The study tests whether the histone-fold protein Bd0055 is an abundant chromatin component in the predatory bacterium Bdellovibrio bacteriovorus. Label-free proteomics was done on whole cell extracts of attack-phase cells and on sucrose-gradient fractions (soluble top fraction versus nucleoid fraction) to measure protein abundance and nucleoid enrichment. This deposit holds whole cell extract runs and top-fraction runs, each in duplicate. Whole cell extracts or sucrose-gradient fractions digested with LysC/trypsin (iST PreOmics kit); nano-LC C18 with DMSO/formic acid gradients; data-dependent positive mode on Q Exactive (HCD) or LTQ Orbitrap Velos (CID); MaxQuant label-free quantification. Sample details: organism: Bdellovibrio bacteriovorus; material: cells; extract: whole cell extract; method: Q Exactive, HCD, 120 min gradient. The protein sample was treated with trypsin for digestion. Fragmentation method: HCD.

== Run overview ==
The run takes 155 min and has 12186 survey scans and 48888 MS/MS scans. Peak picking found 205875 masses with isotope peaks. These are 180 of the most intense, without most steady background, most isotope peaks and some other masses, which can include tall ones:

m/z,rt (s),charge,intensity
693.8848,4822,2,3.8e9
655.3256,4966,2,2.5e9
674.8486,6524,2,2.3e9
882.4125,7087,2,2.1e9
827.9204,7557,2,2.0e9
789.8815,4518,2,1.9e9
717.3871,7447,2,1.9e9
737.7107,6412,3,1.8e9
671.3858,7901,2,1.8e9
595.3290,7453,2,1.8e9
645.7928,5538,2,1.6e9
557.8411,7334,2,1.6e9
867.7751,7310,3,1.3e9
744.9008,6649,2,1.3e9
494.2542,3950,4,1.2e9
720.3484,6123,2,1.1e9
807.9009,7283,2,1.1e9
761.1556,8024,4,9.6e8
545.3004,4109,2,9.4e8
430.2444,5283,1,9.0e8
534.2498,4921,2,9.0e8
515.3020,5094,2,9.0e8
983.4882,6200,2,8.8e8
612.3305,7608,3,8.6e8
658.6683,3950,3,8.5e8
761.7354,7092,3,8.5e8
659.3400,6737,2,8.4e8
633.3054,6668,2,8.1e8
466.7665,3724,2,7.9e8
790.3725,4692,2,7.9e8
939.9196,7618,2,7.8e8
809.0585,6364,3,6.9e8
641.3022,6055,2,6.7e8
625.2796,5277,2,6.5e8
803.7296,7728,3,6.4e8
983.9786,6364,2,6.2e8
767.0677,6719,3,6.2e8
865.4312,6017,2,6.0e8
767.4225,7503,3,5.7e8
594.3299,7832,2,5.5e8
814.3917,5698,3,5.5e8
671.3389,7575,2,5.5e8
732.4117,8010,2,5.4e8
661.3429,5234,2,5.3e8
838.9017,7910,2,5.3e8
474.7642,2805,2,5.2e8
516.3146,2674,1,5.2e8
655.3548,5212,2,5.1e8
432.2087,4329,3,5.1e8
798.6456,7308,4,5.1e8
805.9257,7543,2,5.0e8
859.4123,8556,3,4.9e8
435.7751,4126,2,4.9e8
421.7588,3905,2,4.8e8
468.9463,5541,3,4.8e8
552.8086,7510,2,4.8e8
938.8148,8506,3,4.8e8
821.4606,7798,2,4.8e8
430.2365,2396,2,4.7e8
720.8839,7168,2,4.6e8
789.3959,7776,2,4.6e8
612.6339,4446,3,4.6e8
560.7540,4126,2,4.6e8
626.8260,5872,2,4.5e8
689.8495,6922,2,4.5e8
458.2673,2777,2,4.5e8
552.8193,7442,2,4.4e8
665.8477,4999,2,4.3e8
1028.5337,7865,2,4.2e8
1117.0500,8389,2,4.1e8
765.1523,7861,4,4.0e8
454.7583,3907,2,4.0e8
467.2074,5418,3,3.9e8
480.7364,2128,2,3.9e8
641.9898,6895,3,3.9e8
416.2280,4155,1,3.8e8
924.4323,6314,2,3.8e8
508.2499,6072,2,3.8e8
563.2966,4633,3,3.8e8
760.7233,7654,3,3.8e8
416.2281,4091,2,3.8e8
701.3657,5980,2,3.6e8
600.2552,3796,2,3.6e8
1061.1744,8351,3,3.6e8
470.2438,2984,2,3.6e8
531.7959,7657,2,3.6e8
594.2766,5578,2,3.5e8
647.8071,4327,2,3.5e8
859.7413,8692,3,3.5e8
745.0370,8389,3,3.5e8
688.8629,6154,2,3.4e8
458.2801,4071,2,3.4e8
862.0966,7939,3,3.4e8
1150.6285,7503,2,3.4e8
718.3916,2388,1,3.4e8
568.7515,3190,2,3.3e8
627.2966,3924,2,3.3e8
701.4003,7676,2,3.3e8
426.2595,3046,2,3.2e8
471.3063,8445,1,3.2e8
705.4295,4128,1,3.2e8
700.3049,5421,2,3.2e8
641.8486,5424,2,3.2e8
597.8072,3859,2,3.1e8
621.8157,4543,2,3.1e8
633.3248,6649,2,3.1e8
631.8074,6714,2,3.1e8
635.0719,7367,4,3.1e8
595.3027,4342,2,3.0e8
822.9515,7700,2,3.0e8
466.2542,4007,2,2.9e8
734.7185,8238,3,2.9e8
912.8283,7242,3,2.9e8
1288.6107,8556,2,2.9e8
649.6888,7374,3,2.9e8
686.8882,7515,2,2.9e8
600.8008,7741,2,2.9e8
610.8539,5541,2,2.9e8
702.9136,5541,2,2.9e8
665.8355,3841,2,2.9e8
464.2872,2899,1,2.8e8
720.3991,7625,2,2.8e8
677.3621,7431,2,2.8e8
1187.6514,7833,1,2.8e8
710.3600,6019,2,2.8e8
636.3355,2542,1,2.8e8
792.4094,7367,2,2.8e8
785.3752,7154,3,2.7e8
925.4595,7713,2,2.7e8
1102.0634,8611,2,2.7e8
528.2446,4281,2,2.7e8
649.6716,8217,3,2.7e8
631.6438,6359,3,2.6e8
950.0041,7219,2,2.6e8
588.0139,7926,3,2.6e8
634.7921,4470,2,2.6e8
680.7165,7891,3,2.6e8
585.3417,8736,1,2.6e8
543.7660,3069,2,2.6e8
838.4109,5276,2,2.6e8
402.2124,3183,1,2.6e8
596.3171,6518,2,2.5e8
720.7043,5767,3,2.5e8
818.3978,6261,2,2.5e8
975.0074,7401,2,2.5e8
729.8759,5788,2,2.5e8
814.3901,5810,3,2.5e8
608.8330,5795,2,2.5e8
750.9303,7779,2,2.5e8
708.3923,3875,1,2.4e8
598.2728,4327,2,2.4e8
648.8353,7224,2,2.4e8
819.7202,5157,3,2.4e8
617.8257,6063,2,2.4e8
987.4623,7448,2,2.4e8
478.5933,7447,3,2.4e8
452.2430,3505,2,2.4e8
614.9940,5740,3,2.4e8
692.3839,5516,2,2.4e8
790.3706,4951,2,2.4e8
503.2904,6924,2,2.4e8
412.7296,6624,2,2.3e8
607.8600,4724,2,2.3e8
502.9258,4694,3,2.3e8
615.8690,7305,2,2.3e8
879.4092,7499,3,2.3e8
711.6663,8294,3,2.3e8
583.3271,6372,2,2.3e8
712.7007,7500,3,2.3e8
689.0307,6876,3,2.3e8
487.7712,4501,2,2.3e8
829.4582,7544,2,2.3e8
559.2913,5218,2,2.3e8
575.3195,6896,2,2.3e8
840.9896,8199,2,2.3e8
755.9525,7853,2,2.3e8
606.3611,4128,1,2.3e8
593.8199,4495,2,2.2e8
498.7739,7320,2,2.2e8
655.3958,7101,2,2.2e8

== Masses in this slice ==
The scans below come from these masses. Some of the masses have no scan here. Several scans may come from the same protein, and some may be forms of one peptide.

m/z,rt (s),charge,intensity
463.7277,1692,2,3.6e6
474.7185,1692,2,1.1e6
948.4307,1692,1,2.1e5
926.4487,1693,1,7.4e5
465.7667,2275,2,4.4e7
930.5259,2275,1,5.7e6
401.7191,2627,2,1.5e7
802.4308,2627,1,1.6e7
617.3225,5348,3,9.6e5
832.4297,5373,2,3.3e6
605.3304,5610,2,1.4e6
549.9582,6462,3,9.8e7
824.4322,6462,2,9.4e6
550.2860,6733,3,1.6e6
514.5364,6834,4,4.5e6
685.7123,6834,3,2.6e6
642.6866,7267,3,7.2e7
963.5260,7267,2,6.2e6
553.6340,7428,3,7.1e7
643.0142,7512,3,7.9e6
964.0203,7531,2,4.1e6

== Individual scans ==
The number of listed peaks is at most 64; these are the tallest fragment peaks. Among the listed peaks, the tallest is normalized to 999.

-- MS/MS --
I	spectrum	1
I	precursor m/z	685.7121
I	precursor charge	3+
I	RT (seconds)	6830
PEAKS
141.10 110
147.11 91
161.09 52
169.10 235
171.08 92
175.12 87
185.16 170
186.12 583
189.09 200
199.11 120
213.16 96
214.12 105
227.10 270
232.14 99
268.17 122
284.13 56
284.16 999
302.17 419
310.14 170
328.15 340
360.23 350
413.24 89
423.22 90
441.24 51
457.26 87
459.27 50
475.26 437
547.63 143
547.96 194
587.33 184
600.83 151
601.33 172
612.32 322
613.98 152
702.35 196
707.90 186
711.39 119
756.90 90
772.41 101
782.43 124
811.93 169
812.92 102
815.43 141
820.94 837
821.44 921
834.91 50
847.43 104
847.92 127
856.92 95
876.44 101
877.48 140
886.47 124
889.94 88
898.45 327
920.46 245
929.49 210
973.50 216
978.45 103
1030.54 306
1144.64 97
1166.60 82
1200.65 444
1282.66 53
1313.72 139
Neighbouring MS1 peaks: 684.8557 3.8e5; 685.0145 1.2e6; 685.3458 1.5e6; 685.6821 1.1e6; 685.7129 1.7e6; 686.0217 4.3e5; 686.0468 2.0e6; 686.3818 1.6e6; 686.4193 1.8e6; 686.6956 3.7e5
Matched peaks:
284.16: b3-H2O
821.44: y15++ 13C
820.94: y15++
1200.65: y11
475.26: y4
302.17: b3
360.23: y3
328.15: internal PET
612.32: y5
1030.54: y9
227.10: internal PE
929.49: y8
189.09: b2
707.90: y13++
601.33: y11++ 13C
310.14: internal PET-H2O
811.93: y15-H2O++
600.83: y11++
877.48: y16++
1313.72: y12
782.43: y7
199.11: internal PE-CO
711.39: y6
772.41: y14++
171.08: b2-H2O
147.11: y1
161.09: a2
441.24: internal LPET
Proposed sequence: STILPETIGLTFAVHN(deam)GRK
Estimated probability: 99%
Source protein: Small ribosomal subunit protein uS19 (rpsS, Q6MJ18)

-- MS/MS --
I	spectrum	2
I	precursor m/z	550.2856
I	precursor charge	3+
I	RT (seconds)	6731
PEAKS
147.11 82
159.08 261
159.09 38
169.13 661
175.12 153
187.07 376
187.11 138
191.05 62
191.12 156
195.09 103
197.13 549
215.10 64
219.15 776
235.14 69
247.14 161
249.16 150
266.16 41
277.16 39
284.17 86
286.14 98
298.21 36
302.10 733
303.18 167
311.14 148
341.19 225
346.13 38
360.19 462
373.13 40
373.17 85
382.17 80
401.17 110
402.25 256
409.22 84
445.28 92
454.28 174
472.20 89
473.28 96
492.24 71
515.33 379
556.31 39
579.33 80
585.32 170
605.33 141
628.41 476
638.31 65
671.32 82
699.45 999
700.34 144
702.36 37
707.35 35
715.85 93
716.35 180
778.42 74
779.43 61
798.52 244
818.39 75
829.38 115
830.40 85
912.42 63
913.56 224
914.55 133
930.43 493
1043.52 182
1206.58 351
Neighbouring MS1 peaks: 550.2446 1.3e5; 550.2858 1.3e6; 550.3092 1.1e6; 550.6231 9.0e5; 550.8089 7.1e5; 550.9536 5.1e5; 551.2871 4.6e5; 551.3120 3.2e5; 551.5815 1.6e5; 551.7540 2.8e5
Matched peaks:
219.15: a2
930.43: y8
360.19: internal PVY
1206.58: y10
341.19: y3
1043.52: y9
454.28: y4
585.32: y5
247.14: b2
700.34: y6
829.38: y7
473.28: internal PVYI
284.17: y2
147.11: y1
912.42: y8-H2O
266.16: y2-H2O
346.13: internal TEN(deam)
Proposed sequence: FVPVYITEN(deam)MIGHK
Estimated probability: 99%
Source protein: Small ribosomal subunit protein uS19 (rpsS, Q6MJ18)

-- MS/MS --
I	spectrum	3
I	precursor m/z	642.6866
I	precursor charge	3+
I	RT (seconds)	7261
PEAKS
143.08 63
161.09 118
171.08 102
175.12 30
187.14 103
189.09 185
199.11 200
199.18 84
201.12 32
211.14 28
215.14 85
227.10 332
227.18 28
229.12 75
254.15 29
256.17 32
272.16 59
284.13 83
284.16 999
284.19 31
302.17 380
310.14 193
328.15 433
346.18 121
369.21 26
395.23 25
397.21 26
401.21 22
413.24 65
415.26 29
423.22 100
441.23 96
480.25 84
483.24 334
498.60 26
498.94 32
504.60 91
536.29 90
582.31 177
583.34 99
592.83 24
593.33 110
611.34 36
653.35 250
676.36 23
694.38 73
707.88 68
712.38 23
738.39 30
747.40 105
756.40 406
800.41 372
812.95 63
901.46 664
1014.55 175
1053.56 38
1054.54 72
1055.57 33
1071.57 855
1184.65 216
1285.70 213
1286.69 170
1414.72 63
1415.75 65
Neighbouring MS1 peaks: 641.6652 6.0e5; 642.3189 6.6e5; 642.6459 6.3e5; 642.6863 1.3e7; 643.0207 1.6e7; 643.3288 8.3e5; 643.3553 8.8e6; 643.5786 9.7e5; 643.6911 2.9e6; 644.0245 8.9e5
Compared with scan 1, the neutral mass is about 129.08 Da lighter. The peaks in common include that scan's b2 and b3. Moved by the same mass: scan 1's y4 to 346.18 (y3 here), y5 to 483.24 (y4 here), y6 to 582.31 (y5 here), y7 to 653.35 (y6 here), y8 to 800.41 (y7 here).
Matched peaks:
284.16: b3-H2O
1071.57: y10
901.46: y8
328.15: internal PET
756.40: y14++
302.17: b3
800.41: y7
483.24: y4
227.10: internal PE
653.35: y6
1184.65: y11
1285.70: y12
199.11: internal PE-CO
310.14: internal PET-H2O
189.09: b2
582.31: y5
1014.55: y9
346.18: y3
161.09: a2
747.40: y14-H2O++
187.14: internal TI-CO
171.08: b2-H2O
441.23: internal LPET
536.29: y10++
215.14: internal TI
199.18: internal IL-CO
1054.54: y10-NH3
707.88: y13++
1414.72: y13
812.95: y15++
272.16: internal TIG
1053.56: y10-H2O
611.34: internal PETIGL
175.12: y1
415.26: b4
254.15: internal TIG-H2O
211.14: internal LP
227.18: internal IL
592.83: y11++
Proposed sequence: STILPETIGLTFAVHNGR
Estimated probability: 99%
Source protein: Small ribosomal subunit protein uS19 (rpsS, Q6MJ18)

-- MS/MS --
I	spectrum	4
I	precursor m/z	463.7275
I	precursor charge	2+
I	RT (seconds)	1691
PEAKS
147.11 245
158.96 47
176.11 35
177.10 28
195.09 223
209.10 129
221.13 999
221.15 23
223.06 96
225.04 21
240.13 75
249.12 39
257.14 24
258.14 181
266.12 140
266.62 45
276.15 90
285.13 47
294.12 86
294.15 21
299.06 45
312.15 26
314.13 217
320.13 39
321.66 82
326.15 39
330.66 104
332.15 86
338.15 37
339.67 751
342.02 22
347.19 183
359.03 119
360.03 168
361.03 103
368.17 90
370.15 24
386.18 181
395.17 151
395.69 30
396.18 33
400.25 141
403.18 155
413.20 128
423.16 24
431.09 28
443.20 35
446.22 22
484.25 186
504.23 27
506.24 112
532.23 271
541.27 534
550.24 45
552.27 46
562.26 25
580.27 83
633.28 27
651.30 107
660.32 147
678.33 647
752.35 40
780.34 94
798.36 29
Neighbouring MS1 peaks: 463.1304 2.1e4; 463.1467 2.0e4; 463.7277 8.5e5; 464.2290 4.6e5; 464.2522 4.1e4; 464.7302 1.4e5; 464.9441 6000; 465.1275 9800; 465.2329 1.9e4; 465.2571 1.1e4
Matched peaks:
221.13: a2
339.67: y6++
678.33: y6
541.27: y5
147.11: y1
195.09: internal HG
484.25: y4
347.19: y3
258.14: y2-H2O
386.18: b3
403.18: internal HGHA
395.17: internal GHAE
660.32: y6-H2O
266.12: internal GHA
209.10: internal HA
413.20: y7++
651.30: b6
330.66: y6-H2O++
780.34: b7
276.15: y2
368.17: b3-H2O
332.15: internal HGH
580.27: b5
285.13: internal FH
552.27: a5
752.35: a7
249.12: b2
326.15: b6++
320.13: internal HAE-H2O
338.15: internal HAE
443.20: b4
633.28: b6-H2O
562.26: b5-H2O
257.14: internal FH-CO
Proposed sequence: TFHGHAEK
Estimated probability: 99%
Source protein: Small ribosomal subunit protein uS19 (rpsS, Q6MJ18)

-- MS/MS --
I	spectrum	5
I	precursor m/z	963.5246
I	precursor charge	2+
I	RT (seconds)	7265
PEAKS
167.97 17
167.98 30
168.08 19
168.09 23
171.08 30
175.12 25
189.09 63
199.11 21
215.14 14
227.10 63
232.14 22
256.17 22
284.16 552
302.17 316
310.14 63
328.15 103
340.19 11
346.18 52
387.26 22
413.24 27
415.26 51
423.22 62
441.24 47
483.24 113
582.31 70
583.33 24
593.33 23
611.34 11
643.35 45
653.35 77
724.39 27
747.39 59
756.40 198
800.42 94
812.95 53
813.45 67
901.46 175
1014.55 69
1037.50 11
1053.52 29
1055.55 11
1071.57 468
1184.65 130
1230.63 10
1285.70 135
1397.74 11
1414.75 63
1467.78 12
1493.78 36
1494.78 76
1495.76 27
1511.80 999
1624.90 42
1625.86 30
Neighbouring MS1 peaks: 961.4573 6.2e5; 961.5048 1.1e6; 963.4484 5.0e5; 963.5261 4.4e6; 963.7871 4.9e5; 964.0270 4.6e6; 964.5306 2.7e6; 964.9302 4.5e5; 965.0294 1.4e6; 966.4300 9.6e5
Same neutral mass as scan 3, in a different charge state and at about the same time. Shared peaks include scan 3's y8, y9, y10, y11, y12, y13, y14++ and y15++.
Matched peaks:
1511.80: y14
284.16: b3-H2O
1071.57: y10
302.17: b3
756.40: y14++
901.46: y8
1285.70: y12
1184.65: y11
483.24: y4
328.15: internal PET
800.42: y7
653.35: y6
1494.78: y14-NH3
582.31: y5
1014.55: y9
813.45: y15++ 13C
1414.75: y13
227.10: internal PE
189.09: b2
310.14: internal PET-H2O
747.39: y14-H2O++
812.95: y15++
346.18: y3
415.26: b4
441.24: internal LPET
643.35: y12++
1493.78: y14-H2O
171.08: b2-H2O
724.39: b7-H2O
175.12: y1
387.26: a4
232.14: y2
199.11: internal PE-CO
215.14: internal TI
611.34: internal PETIGL
340.19: internal LPE
Proposed sequence: STILPETIGLTFAVHNGR
Estimated probability: 99%
Source protein: Small ribosomal subunit protein uS19 (rpsS, Q6MJ18)

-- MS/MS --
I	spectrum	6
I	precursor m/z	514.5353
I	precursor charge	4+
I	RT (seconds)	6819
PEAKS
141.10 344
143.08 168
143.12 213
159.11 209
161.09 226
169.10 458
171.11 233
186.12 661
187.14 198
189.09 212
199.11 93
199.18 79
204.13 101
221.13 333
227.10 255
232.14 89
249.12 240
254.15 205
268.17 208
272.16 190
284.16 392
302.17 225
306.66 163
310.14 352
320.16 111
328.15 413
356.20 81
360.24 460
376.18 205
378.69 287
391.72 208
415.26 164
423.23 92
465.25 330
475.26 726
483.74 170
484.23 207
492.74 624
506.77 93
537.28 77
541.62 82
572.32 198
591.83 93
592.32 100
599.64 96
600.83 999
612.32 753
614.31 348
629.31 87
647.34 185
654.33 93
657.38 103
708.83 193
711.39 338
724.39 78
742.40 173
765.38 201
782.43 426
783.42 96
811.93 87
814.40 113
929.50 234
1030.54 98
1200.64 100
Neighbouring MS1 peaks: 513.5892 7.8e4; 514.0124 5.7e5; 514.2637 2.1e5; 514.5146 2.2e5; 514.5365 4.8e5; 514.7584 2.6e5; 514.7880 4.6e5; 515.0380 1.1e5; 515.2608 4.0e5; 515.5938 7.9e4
Same neutral mass as scan 1, at another charge and at about the same time. The peaks in common include scan 1's y4, y5, y6, y7, y8, y9, y11 and y11++.
Matched peaks:
600.83: y11++
612.32: y5
475.26: y4
360.24: y3
782.43: y7
328.15: internal PET
284.16: b3-H2O
310.14: internal PET-H2O
711.39: y6
221.13: internal TF-CO
465.25: y8++
227.10: internal PE
249.12: internal TF
929.50: y8
171.11: internal IG
161.09: a2
302.17: b3
143.12: internal IG-CO
189.09: b2
391.72: y7++
254.15: internal TIG-H2O
572.32: y10++
272.16: internal TIG
742.40: b7
415.26: b4
306.66: y5++
320.16: internal TFA
657.38: y12++
592.32: y11-NH3++
1200.64: y11
1030.54: y9
506.77: y9-H2O++
591.83: y11-H2O++
199.11: internal PE-CO
811.93: y15-H2O++
356.20: y6++
724.39: b7-H2O
Proposed sequence: STILPETIGLTFAVHN(deam)GRK
Estimated probability: 99%
Source protein: Small ribosomal subunit protein uS19 (rpsS, Q6MJ18)

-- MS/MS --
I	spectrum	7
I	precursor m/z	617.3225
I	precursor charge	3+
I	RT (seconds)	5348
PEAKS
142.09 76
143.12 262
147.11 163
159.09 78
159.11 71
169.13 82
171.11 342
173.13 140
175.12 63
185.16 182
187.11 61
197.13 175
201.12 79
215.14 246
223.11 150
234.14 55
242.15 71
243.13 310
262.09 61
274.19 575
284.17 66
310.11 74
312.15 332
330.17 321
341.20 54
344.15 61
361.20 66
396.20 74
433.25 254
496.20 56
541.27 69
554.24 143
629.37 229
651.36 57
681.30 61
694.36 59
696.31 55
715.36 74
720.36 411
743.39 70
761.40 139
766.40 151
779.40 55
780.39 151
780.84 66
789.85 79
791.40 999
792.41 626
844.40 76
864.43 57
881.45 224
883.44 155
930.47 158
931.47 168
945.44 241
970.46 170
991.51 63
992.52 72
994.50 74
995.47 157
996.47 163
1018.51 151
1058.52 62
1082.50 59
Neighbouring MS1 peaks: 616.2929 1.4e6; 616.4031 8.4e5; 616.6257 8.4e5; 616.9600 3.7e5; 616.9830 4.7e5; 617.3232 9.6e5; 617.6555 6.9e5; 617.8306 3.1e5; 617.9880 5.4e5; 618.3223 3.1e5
Compared with scan 2, this peptide measures about 201.11 Da heavier. Recurring here: scan 2's y1, y2 and y3.
Matched peaks:
792.41: b6
433.25: b3
945.44: y8
629.37: b5
881.45: y8-CH4SO
147.11: y1
844.40: y7
715.36: y6
159.11: a1
284.17: y2
1058.52: y9
651.36: y6-CH4SO
341.20: y3
Proposed sequence: K(cm)FVPVYITENM(ox)IGHK
Estimated probability: 75%
Source protein: Small ribosomal subunit protein uS19 (rpsS, Q6MJ18), if the peptide is right

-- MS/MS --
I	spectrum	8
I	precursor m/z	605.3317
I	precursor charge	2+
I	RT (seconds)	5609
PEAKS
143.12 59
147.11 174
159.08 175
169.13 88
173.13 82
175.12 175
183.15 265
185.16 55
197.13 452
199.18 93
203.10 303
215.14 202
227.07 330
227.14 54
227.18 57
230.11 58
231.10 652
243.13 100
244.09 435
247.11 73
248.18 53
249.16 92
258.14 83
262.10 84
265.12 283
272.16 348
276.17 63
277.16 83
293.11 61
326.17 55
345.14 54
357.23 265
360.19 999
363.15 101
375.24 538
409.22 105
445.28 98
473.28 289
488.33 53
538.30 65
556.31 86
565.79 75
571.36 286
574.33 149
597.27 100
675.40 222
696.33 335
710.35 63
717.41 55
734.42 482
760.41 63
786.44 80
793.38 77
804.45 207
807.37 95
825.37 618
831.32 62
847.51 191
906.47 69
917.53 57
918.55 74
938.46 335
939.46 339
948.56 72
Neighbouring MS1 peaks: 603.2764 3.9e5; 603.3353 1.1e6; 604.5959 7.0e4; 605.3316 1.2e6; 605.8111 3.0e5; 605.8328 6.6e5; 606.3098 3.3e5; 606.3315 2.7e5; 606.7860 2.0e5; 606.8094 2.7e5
Matched peaks:
360.19: internal PVY
375.24: b3
734.42: b6
244.09: y2-H2O
473.28: internal PVYI
571.36: b5
357.23: b3-H2O
847.51: b7
363.15: y3
262.10: y2
948.56: b8
276.17: b2
345.14: y3-H2O
248.18: a2
Proposed sequence: KFVPVYITEN
Estimated probability: 99%
Source protein: Small ribosomal subunit protein uS19 (rpsS, Q6MJ18)

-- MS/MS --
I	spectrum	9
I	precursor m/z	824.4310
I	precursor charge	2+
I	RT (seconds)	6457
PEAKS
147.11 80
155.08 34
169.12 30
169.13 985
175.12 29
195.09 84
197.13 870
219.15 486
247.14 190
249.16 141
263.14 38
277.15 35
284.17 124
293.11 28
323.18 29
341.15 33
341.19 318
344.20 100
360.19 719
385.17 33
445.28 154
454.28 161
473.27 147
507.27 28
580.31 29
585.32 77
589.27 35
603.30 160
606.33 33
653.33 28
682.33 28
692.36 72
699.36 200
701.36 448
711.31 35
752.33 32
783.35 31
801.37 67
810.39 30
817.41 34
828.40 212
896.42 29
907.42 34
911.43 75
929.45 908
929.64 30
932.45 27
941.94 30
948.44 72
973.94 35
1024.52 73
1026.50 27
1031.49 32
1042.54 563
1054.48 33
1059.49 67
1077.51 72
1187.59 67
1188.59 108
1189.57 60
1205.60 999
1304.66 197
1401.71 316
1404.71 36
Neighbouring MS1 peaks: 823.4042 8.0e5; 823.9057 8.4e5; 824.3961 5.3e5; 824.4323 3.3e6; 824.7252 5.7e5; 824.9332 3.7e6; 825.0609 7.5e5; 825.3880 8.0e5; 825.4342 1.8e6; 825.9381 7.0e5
Against scan 2, this peptide measures about 0.99 Da lighter. The peaks in common include that scan's b2, y1, y2, y3, y4 and y5. Shifted by that mass: that scan's y6 to 699.36, y7 to 828.40, y8 to 929.45, y9 to 1042.54, y10 to 1205.60.
Matched peaks:
1205.60: y10
169.13: internal VP-CO
929.45: y8
197.13: internal VP
360.19: internal PVY
1042.54: y9
219.15: a2
701.36: y12++
341.19: y3
1401.71: y12
828.40: y7
699.36: y6
1304.66: y11
247.14: b2
454.28: y4
603.30: y10++
473.27: internal PVYI
249.16: internal YI-CO
284.17: y2
344.20: b3
195.09: internal GH
147.11: y1
585.32: y5
911.43: y8-H2O
1024.52: y9-H2O
692.36: y12-H2O++
1187.59: y10-H2O
263.14: internal VY
277.15: internal YI
606.33: b5
810.39: y7-H2O
323.18: y3-H2O
682.33: y6-NH3
Proposed sequence: FVPVYITENMIGHK
Estimated probability: 99%
Source protein: Small ribosomal subunit protein uS19 (rpsS, Q6MJ18)

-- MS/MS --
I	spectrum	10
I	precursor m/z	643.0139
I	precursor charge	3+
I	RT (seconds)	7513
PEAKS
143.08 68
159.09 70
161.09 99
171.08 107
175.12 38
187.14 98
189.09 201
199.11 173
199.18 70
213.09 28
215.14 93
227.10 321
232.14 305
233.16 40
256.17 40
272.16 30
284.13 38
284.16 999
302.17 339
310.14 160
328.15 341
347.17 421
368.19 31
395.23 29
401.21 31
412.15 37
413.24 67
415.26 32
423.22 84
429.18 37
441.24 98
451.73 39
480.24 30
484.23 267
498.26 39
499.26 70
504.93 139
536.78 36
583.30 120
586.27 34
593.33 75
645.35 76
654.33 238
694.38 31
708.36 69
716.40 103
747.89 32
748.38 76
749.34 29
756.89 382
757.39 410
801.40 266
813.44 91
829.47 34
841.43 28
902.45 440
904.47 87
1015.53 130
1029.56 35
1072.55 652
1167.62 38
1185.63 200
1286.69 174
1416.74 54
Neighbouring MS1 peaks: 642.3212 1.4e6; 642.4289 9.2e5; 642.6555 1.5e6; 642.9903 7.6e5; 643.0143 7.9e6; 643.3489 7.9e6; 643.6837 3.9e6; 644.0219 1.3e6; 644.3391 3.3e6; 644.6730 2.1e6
Against scan 3, this peptide measures about 0.98 Da heavier. Shared peaks include that scan's b2, b3, b4 and y1. Shifted by that mass: scan 3's y3 to 347.17, y4 to 484.23, y5 to 583.30, y6 to 654.33, y7 to 801.40.
Matched peaks:
284.16: b3-H2O
1072.55: y10
902.45: y8
347.17: y3
757.39: y14++ 13C
756.89: y14++
328.15: internal PET
302.17: b3
227.10: internal PE
232.14: y2
484.23: y4
801.40: y7
654.33: y6
189.09: b2
1185.63: y11
1286.69: y12
199.11: internal PE-CO
310.14: internal PET-H2O
1015.53: y9
583.30: y5
171.08: b2-H2O
161.09: a2
187.14: internal TI-CO
441.24: internal LPET
215.14: internal TI
813.44: y15++
748.38: y14-NH3++
499.26: y9-H2O++
708.36: y13++
451.73: y8++
498.26: internal PETIG
1167.62: y11-H2O
175.12: y1
536.78: y10++
415.26: b4
747.89: y14-H2O++
272.16: internal TIG
Proposed sequence: STILPETIGLTFAVHN(deam)GR
Estimated probability: 99%
Source protein: Small ribosomal subunit protein uS19 (rpsS, Q6MJ18)

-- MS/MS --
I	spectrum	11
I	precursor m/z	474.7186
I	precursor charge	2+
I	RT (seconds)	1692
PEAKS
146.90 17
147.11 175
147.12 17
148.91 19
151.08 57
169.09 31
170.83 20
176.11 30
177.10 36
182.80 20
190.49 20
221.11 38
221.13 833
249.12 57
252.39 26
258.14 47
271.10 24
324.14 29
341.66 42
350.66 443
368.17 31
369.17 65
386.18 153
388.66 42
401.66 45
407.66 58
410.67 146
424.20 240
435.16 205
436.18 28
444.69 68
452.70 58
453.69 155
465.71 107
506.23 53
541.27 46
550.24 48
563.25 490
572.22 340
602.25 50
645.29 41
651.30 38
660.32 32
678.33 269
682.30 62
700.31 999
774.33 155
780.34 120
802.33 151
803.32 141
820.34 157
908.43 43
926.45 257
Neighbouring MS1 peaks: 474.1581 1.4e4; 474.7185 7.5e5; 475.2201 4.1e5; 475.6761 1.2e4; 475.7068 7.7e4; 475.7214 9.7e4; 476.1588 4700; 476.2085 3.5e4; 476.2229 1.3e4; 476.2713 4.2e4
Relative to scan 4, this peptide measures about 21.98 Da heavier. Shared peaks include scan 4's b2, b3, b6 and y1. Shifted by that mass: that scan's b7 to 802.33, y3 to 369.17, y4 to 506.23, y5 to 563.25, y6 to 700.31.
Matched peaks:
700.31: y6
221.13: a2
563.25: y5
350.66: y6++
424.20: y7++
147.11: y1
774.33: a7
386.18: b3
802.33: b7
465.71: precursor-H2O++
369.17: y3
682.30: y6-H2O
249.12: b2
506.23: y4
401.66: b7++
341.66: y6-H2O++
651.30: b6
368.17: b3-H2O
Proposed sequence: TFHGHAEK with a sodium ion in place of a proton (+21.982 Da) (unlocalised)
Estimated probability: 90%
Source protein: Small ribosomal subunit protein uS19 (rpsS, Q6MJ18)

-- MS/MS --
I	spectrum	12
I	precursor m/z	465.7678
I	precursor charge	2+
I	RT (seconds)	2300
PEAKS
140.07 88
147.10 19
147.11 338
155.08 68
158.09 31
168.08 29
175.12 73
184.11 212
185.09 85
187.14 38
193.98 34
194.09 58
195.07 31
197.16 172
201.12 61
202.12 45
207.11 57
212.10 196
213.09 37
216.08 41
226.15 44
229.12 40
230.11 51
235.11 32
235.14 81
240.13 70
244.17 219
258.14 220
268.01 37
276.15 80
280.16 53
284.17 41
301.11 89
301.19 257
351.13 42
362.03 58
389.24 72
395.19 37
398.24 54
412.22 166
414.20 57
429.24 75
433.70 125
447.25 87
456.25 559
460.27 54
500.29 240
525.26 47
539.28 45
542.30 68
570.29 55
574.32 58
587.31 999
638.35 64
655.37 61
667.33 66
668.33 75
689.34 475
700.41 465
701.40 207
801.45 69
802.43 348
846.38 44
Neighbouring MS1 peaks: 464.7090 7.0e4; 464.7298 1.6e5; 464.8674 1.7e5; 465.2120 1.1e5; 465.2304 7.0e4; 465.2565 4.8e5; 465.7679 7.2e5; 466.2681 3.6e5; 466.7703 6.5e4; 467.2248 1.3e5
Matched peaks:
689.34: y6
802.43: y7
147.11: y1
258.14: y2-H2O
301.11: internal DNA
276.15: y2
389.24: y3
542.30: b5
638.35: b6-NH3
655.37: b6
574.32: y5
414.20: internal IDNA
460.27: y4
525.26: b5-NH3
Proposed sequence: KIDNALEK
Estimated probability: 99%
Source protein: Small ribosomal subunit protein uS19 (rpsS, Q6MJ18)

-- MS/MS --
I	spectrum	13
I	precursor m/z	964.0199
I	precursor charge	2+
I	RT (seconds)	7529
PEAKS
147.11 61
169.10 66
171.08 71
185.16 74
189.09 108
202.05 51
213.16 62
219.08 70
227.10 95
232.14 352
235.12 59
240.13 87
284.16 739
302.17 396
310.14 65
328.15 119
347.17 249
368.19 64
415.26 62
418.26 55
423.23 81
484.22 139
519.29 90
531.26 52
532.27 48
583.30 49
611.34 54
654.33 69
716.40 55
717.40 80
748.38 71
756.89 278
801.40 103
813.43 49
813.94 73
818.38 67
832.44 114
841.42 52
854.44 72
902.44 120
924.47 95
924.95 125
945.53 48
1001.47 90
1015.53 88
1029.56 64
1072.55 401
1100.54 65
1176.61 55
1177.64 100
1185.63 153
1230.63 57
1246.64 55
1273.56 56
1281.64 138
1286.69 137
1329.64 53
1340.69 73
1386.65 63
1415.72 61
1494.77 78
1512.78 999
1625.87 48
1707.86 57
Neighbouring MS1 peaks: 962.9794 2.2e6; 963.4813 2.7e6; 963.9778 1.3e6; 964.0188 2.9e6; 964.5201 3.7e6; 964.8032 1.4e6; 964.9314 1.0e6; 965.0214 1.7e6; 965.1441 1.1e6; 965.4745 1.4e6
The same neutral mass as scan 10, at another charge and at about the same time. Shared peaks include that scan's y7, y8, y9, y10, y11, y12, y14++ and y15++.
Matched peaks:
1512.78: y14
284.16: b3-H2O
1072.55: y10
302.17: b3
232.14: y2
756.89: y14++
347.17: y3
1185.63: y11
484.22: y4
1286.69: y12
902.44: y8
328.15: internal PET
189.09: b2
801.40: y7
227.10: internal PE
1015.53: y9
1494.77: y14-H2O
748.38: y14-NH3++
171.08: b2-H2O
654.33: y6
310.14: internal PET-H2O
415.26: b4
1415.72: y13
611.34: internal PETIGL
583.30: y5
813.43: y15++
1625.87: y15
Proposed sequence: STILPETIGLTFAVHN(deam)GR
Estimated probability: 99%
Source protein: Small ribosomal subunit protein uS19 (rpsS, Q6MJ18)

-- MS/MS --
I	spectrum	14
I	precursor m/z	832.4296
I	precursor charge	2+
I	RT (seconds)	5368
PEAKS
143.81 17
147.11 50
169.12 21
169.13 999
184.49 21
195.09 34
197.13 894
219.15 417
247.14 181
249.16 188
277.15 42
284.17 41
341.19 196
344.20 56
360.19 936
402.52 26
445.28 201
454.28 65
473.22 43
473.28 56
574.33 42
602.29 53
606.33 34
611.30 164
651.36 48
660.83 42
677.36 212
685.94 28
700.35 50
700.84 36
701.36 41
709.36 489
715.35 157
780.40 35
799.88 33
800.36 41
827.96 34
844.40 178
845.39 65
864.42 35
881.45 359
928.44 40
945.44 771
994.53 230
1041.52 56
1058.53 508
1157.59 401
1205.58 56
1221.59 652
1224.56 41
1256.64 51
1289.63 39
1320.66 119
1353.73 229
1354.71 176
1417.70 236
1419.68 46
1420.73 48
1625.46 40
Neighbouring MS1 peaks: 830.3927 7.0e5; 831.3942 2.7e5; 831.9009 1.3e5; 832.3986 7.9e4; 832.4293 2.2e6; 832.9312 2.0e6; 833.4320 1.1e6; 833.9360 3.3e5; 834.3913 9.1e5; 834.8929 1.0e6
Compared with scan 9, this peptide measures about 16.00 Da heavier. Shared peaks include that scan's b2, b3, b5, y1, y2, y3 and y4. Moved by the same mass: scan 9's y6 to 715.35, y7 to 844.40, y8 to 945.44, y9 to 1058.53, y10 to 1221.59.
Matched peaks:
169.13: internal VP-CO
360.19: internal PVY
197.13: internal VP
945.44: y8
1221.59: y10
1058.53: y9
709.36: y12++
219.15: a2
1157.59: y10-CH4SO
881.45: y8-CH4SO
1417.70: y12
994.53: y9-CH4SO
677.36: y12-CH4SO++
341.19: y3
249.16: internal YI-CO
247.14: b2
844.40: y7
611.30: y10++
715.35: y6
1320.66: y11
454.28: y4
473.28: internal PVYI
344.20: b3
602.29: y10-H2O++
700.35: y12-H2O++
147.11: y1
651.36: y6-CH4SO
473.22: y8++
277.15: internal YI
660.83: y11++
284.17: y2
700.84: y12-NH3++
780.40: y7-CH4SO
195.09: internal GH
606.33: b5
Proposed sequence: FVPVYITENM(ox)IGHK
Estimated probability: 99%
Source protein: Small ribosomal subunit protein uS19 (rpsS, Q6MJ18)

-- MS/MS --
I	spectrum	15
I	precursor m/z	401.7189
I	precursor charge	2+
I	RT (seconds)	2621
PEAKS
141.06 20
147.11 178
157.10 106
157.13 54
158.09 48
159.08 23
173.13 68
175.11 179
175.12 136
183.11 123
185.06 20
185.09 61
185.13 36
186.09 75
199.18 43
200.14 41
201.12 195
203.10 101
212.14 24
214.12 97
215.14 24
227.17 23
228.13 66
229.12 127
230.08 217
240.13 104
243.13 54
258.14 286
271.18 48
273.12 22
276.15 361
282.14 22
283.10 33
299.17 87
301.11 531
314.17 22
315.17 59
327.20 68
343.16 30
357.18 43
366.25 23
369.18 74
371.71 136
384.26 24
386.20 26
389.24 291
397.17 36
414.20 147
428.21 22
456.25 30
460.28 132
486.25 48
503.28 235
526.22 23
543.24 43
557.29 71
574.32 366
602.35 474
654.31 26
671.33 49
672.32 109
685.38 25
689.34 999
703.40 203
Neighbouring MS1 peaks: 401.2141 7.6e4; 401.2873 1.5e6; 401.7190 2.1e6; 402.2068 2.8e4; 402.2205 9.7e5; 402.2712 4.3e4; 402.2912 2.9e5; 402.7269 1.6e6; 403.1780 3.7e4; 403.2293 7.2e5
Relative to scan 12, the neutral mass is about 128.10 Da lighter. Shared peaks include scan 12's y1, y2, y3, y4, y5 and y6. Moved by the same mass: scan 12's b5 to 414.20 (b4 here).
Matched peaks:
689.34: y6
301.11: internal DNA
574.32: y5
276.15: y2
389.24: y3
258.14: y2-H2O
230.08: internal DN
201.12: a2
147.11: y1
414.20: b4
460.28: y4
229.12: b2
672.32: y6-NH3
299.17: internal NAL
186.09: internal NA
557.29: y5-NH3
315.17: a3
243.13: internal LE
157.13: internal AL-CO
671.33: y6-H2O
158.09: internal NA-CO
397.17: b4-NH3
185.13: internal AL
343.16: b3
386.20: a4
215.14: internal LE-CO
314.17: internal ALE
428.21: internal NALE
Proposed sequence: IDNALEK
Estimated probability: 99%
Source protein: Small ribosomal subunit protein uS19 (rpsS, Q6MJ18)

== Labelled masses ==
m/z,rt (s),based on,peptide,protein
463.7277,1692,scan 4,TFHGHAEK,rpsS
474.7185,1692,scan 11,"TFHGHAEK and a sodium ion in place of a proton (+21.982 Da), position not fixed by the fragments",rpsS
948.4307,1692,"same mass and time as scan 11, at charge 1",TFHGHAEK with a sodium ion in place of a proton (+21.982 Da); the site is not settled,rpsS
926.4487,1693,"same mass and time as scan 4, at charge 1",TFHGHAEK,rpsS
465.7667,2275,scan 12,KIDNALEK,rpsS
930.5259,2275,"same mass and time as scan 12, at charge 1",KIDNALEK,rpsS
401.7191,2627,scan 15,IDNALEK,rpsS
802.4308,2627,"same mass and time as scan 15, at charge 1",IDNALEK,rpsS
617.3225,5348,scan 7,K(cm)FVPVYITENM(ox)IGHK (uncertain),"rpsS, if the peptide is right"
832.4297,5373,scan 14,FVPVYITENM(ox)IGHK,rpsS
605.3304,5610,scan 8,KFVPVYITEN,rpsS
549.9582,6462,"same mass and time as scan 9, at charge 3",FVPVYITENMIGHK,rpsS
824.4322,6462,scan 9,FVPVYITENMIGHK,rpsS
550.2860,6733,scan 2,FVPVYITEN(deam)MIGHK,rpsS
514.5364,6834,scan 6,STILPETIGLTFAVHN(deam)GRK,rpsS
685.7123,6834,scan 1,STILPETIGLTFAVHN(deam)GRK,rpsS
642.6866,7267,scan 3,STILPETIGLTFAVHNGR,rpsS
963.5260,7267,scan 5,STILPETIGLTFAVHNGR,rpsS
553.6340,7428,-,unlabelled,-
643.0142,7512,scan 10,STILPETIGLTFAVHN(deam)GR,rpsS
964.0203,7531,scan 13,STILPETIGLTFAVHN(deam)GR,rpsS

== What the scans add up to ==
- Scans 1, 2, 3, 4, 5, 6, 8, 9, 10, 11, 12, 13, 14 and 15: 7 peptides of Small ribosomal subunit protein uS19 (rpsS, Q6MJ18). These scans cover residues 18-25, 38-70 and 79-86 of its 95 residues. Scan 7 may belong here too.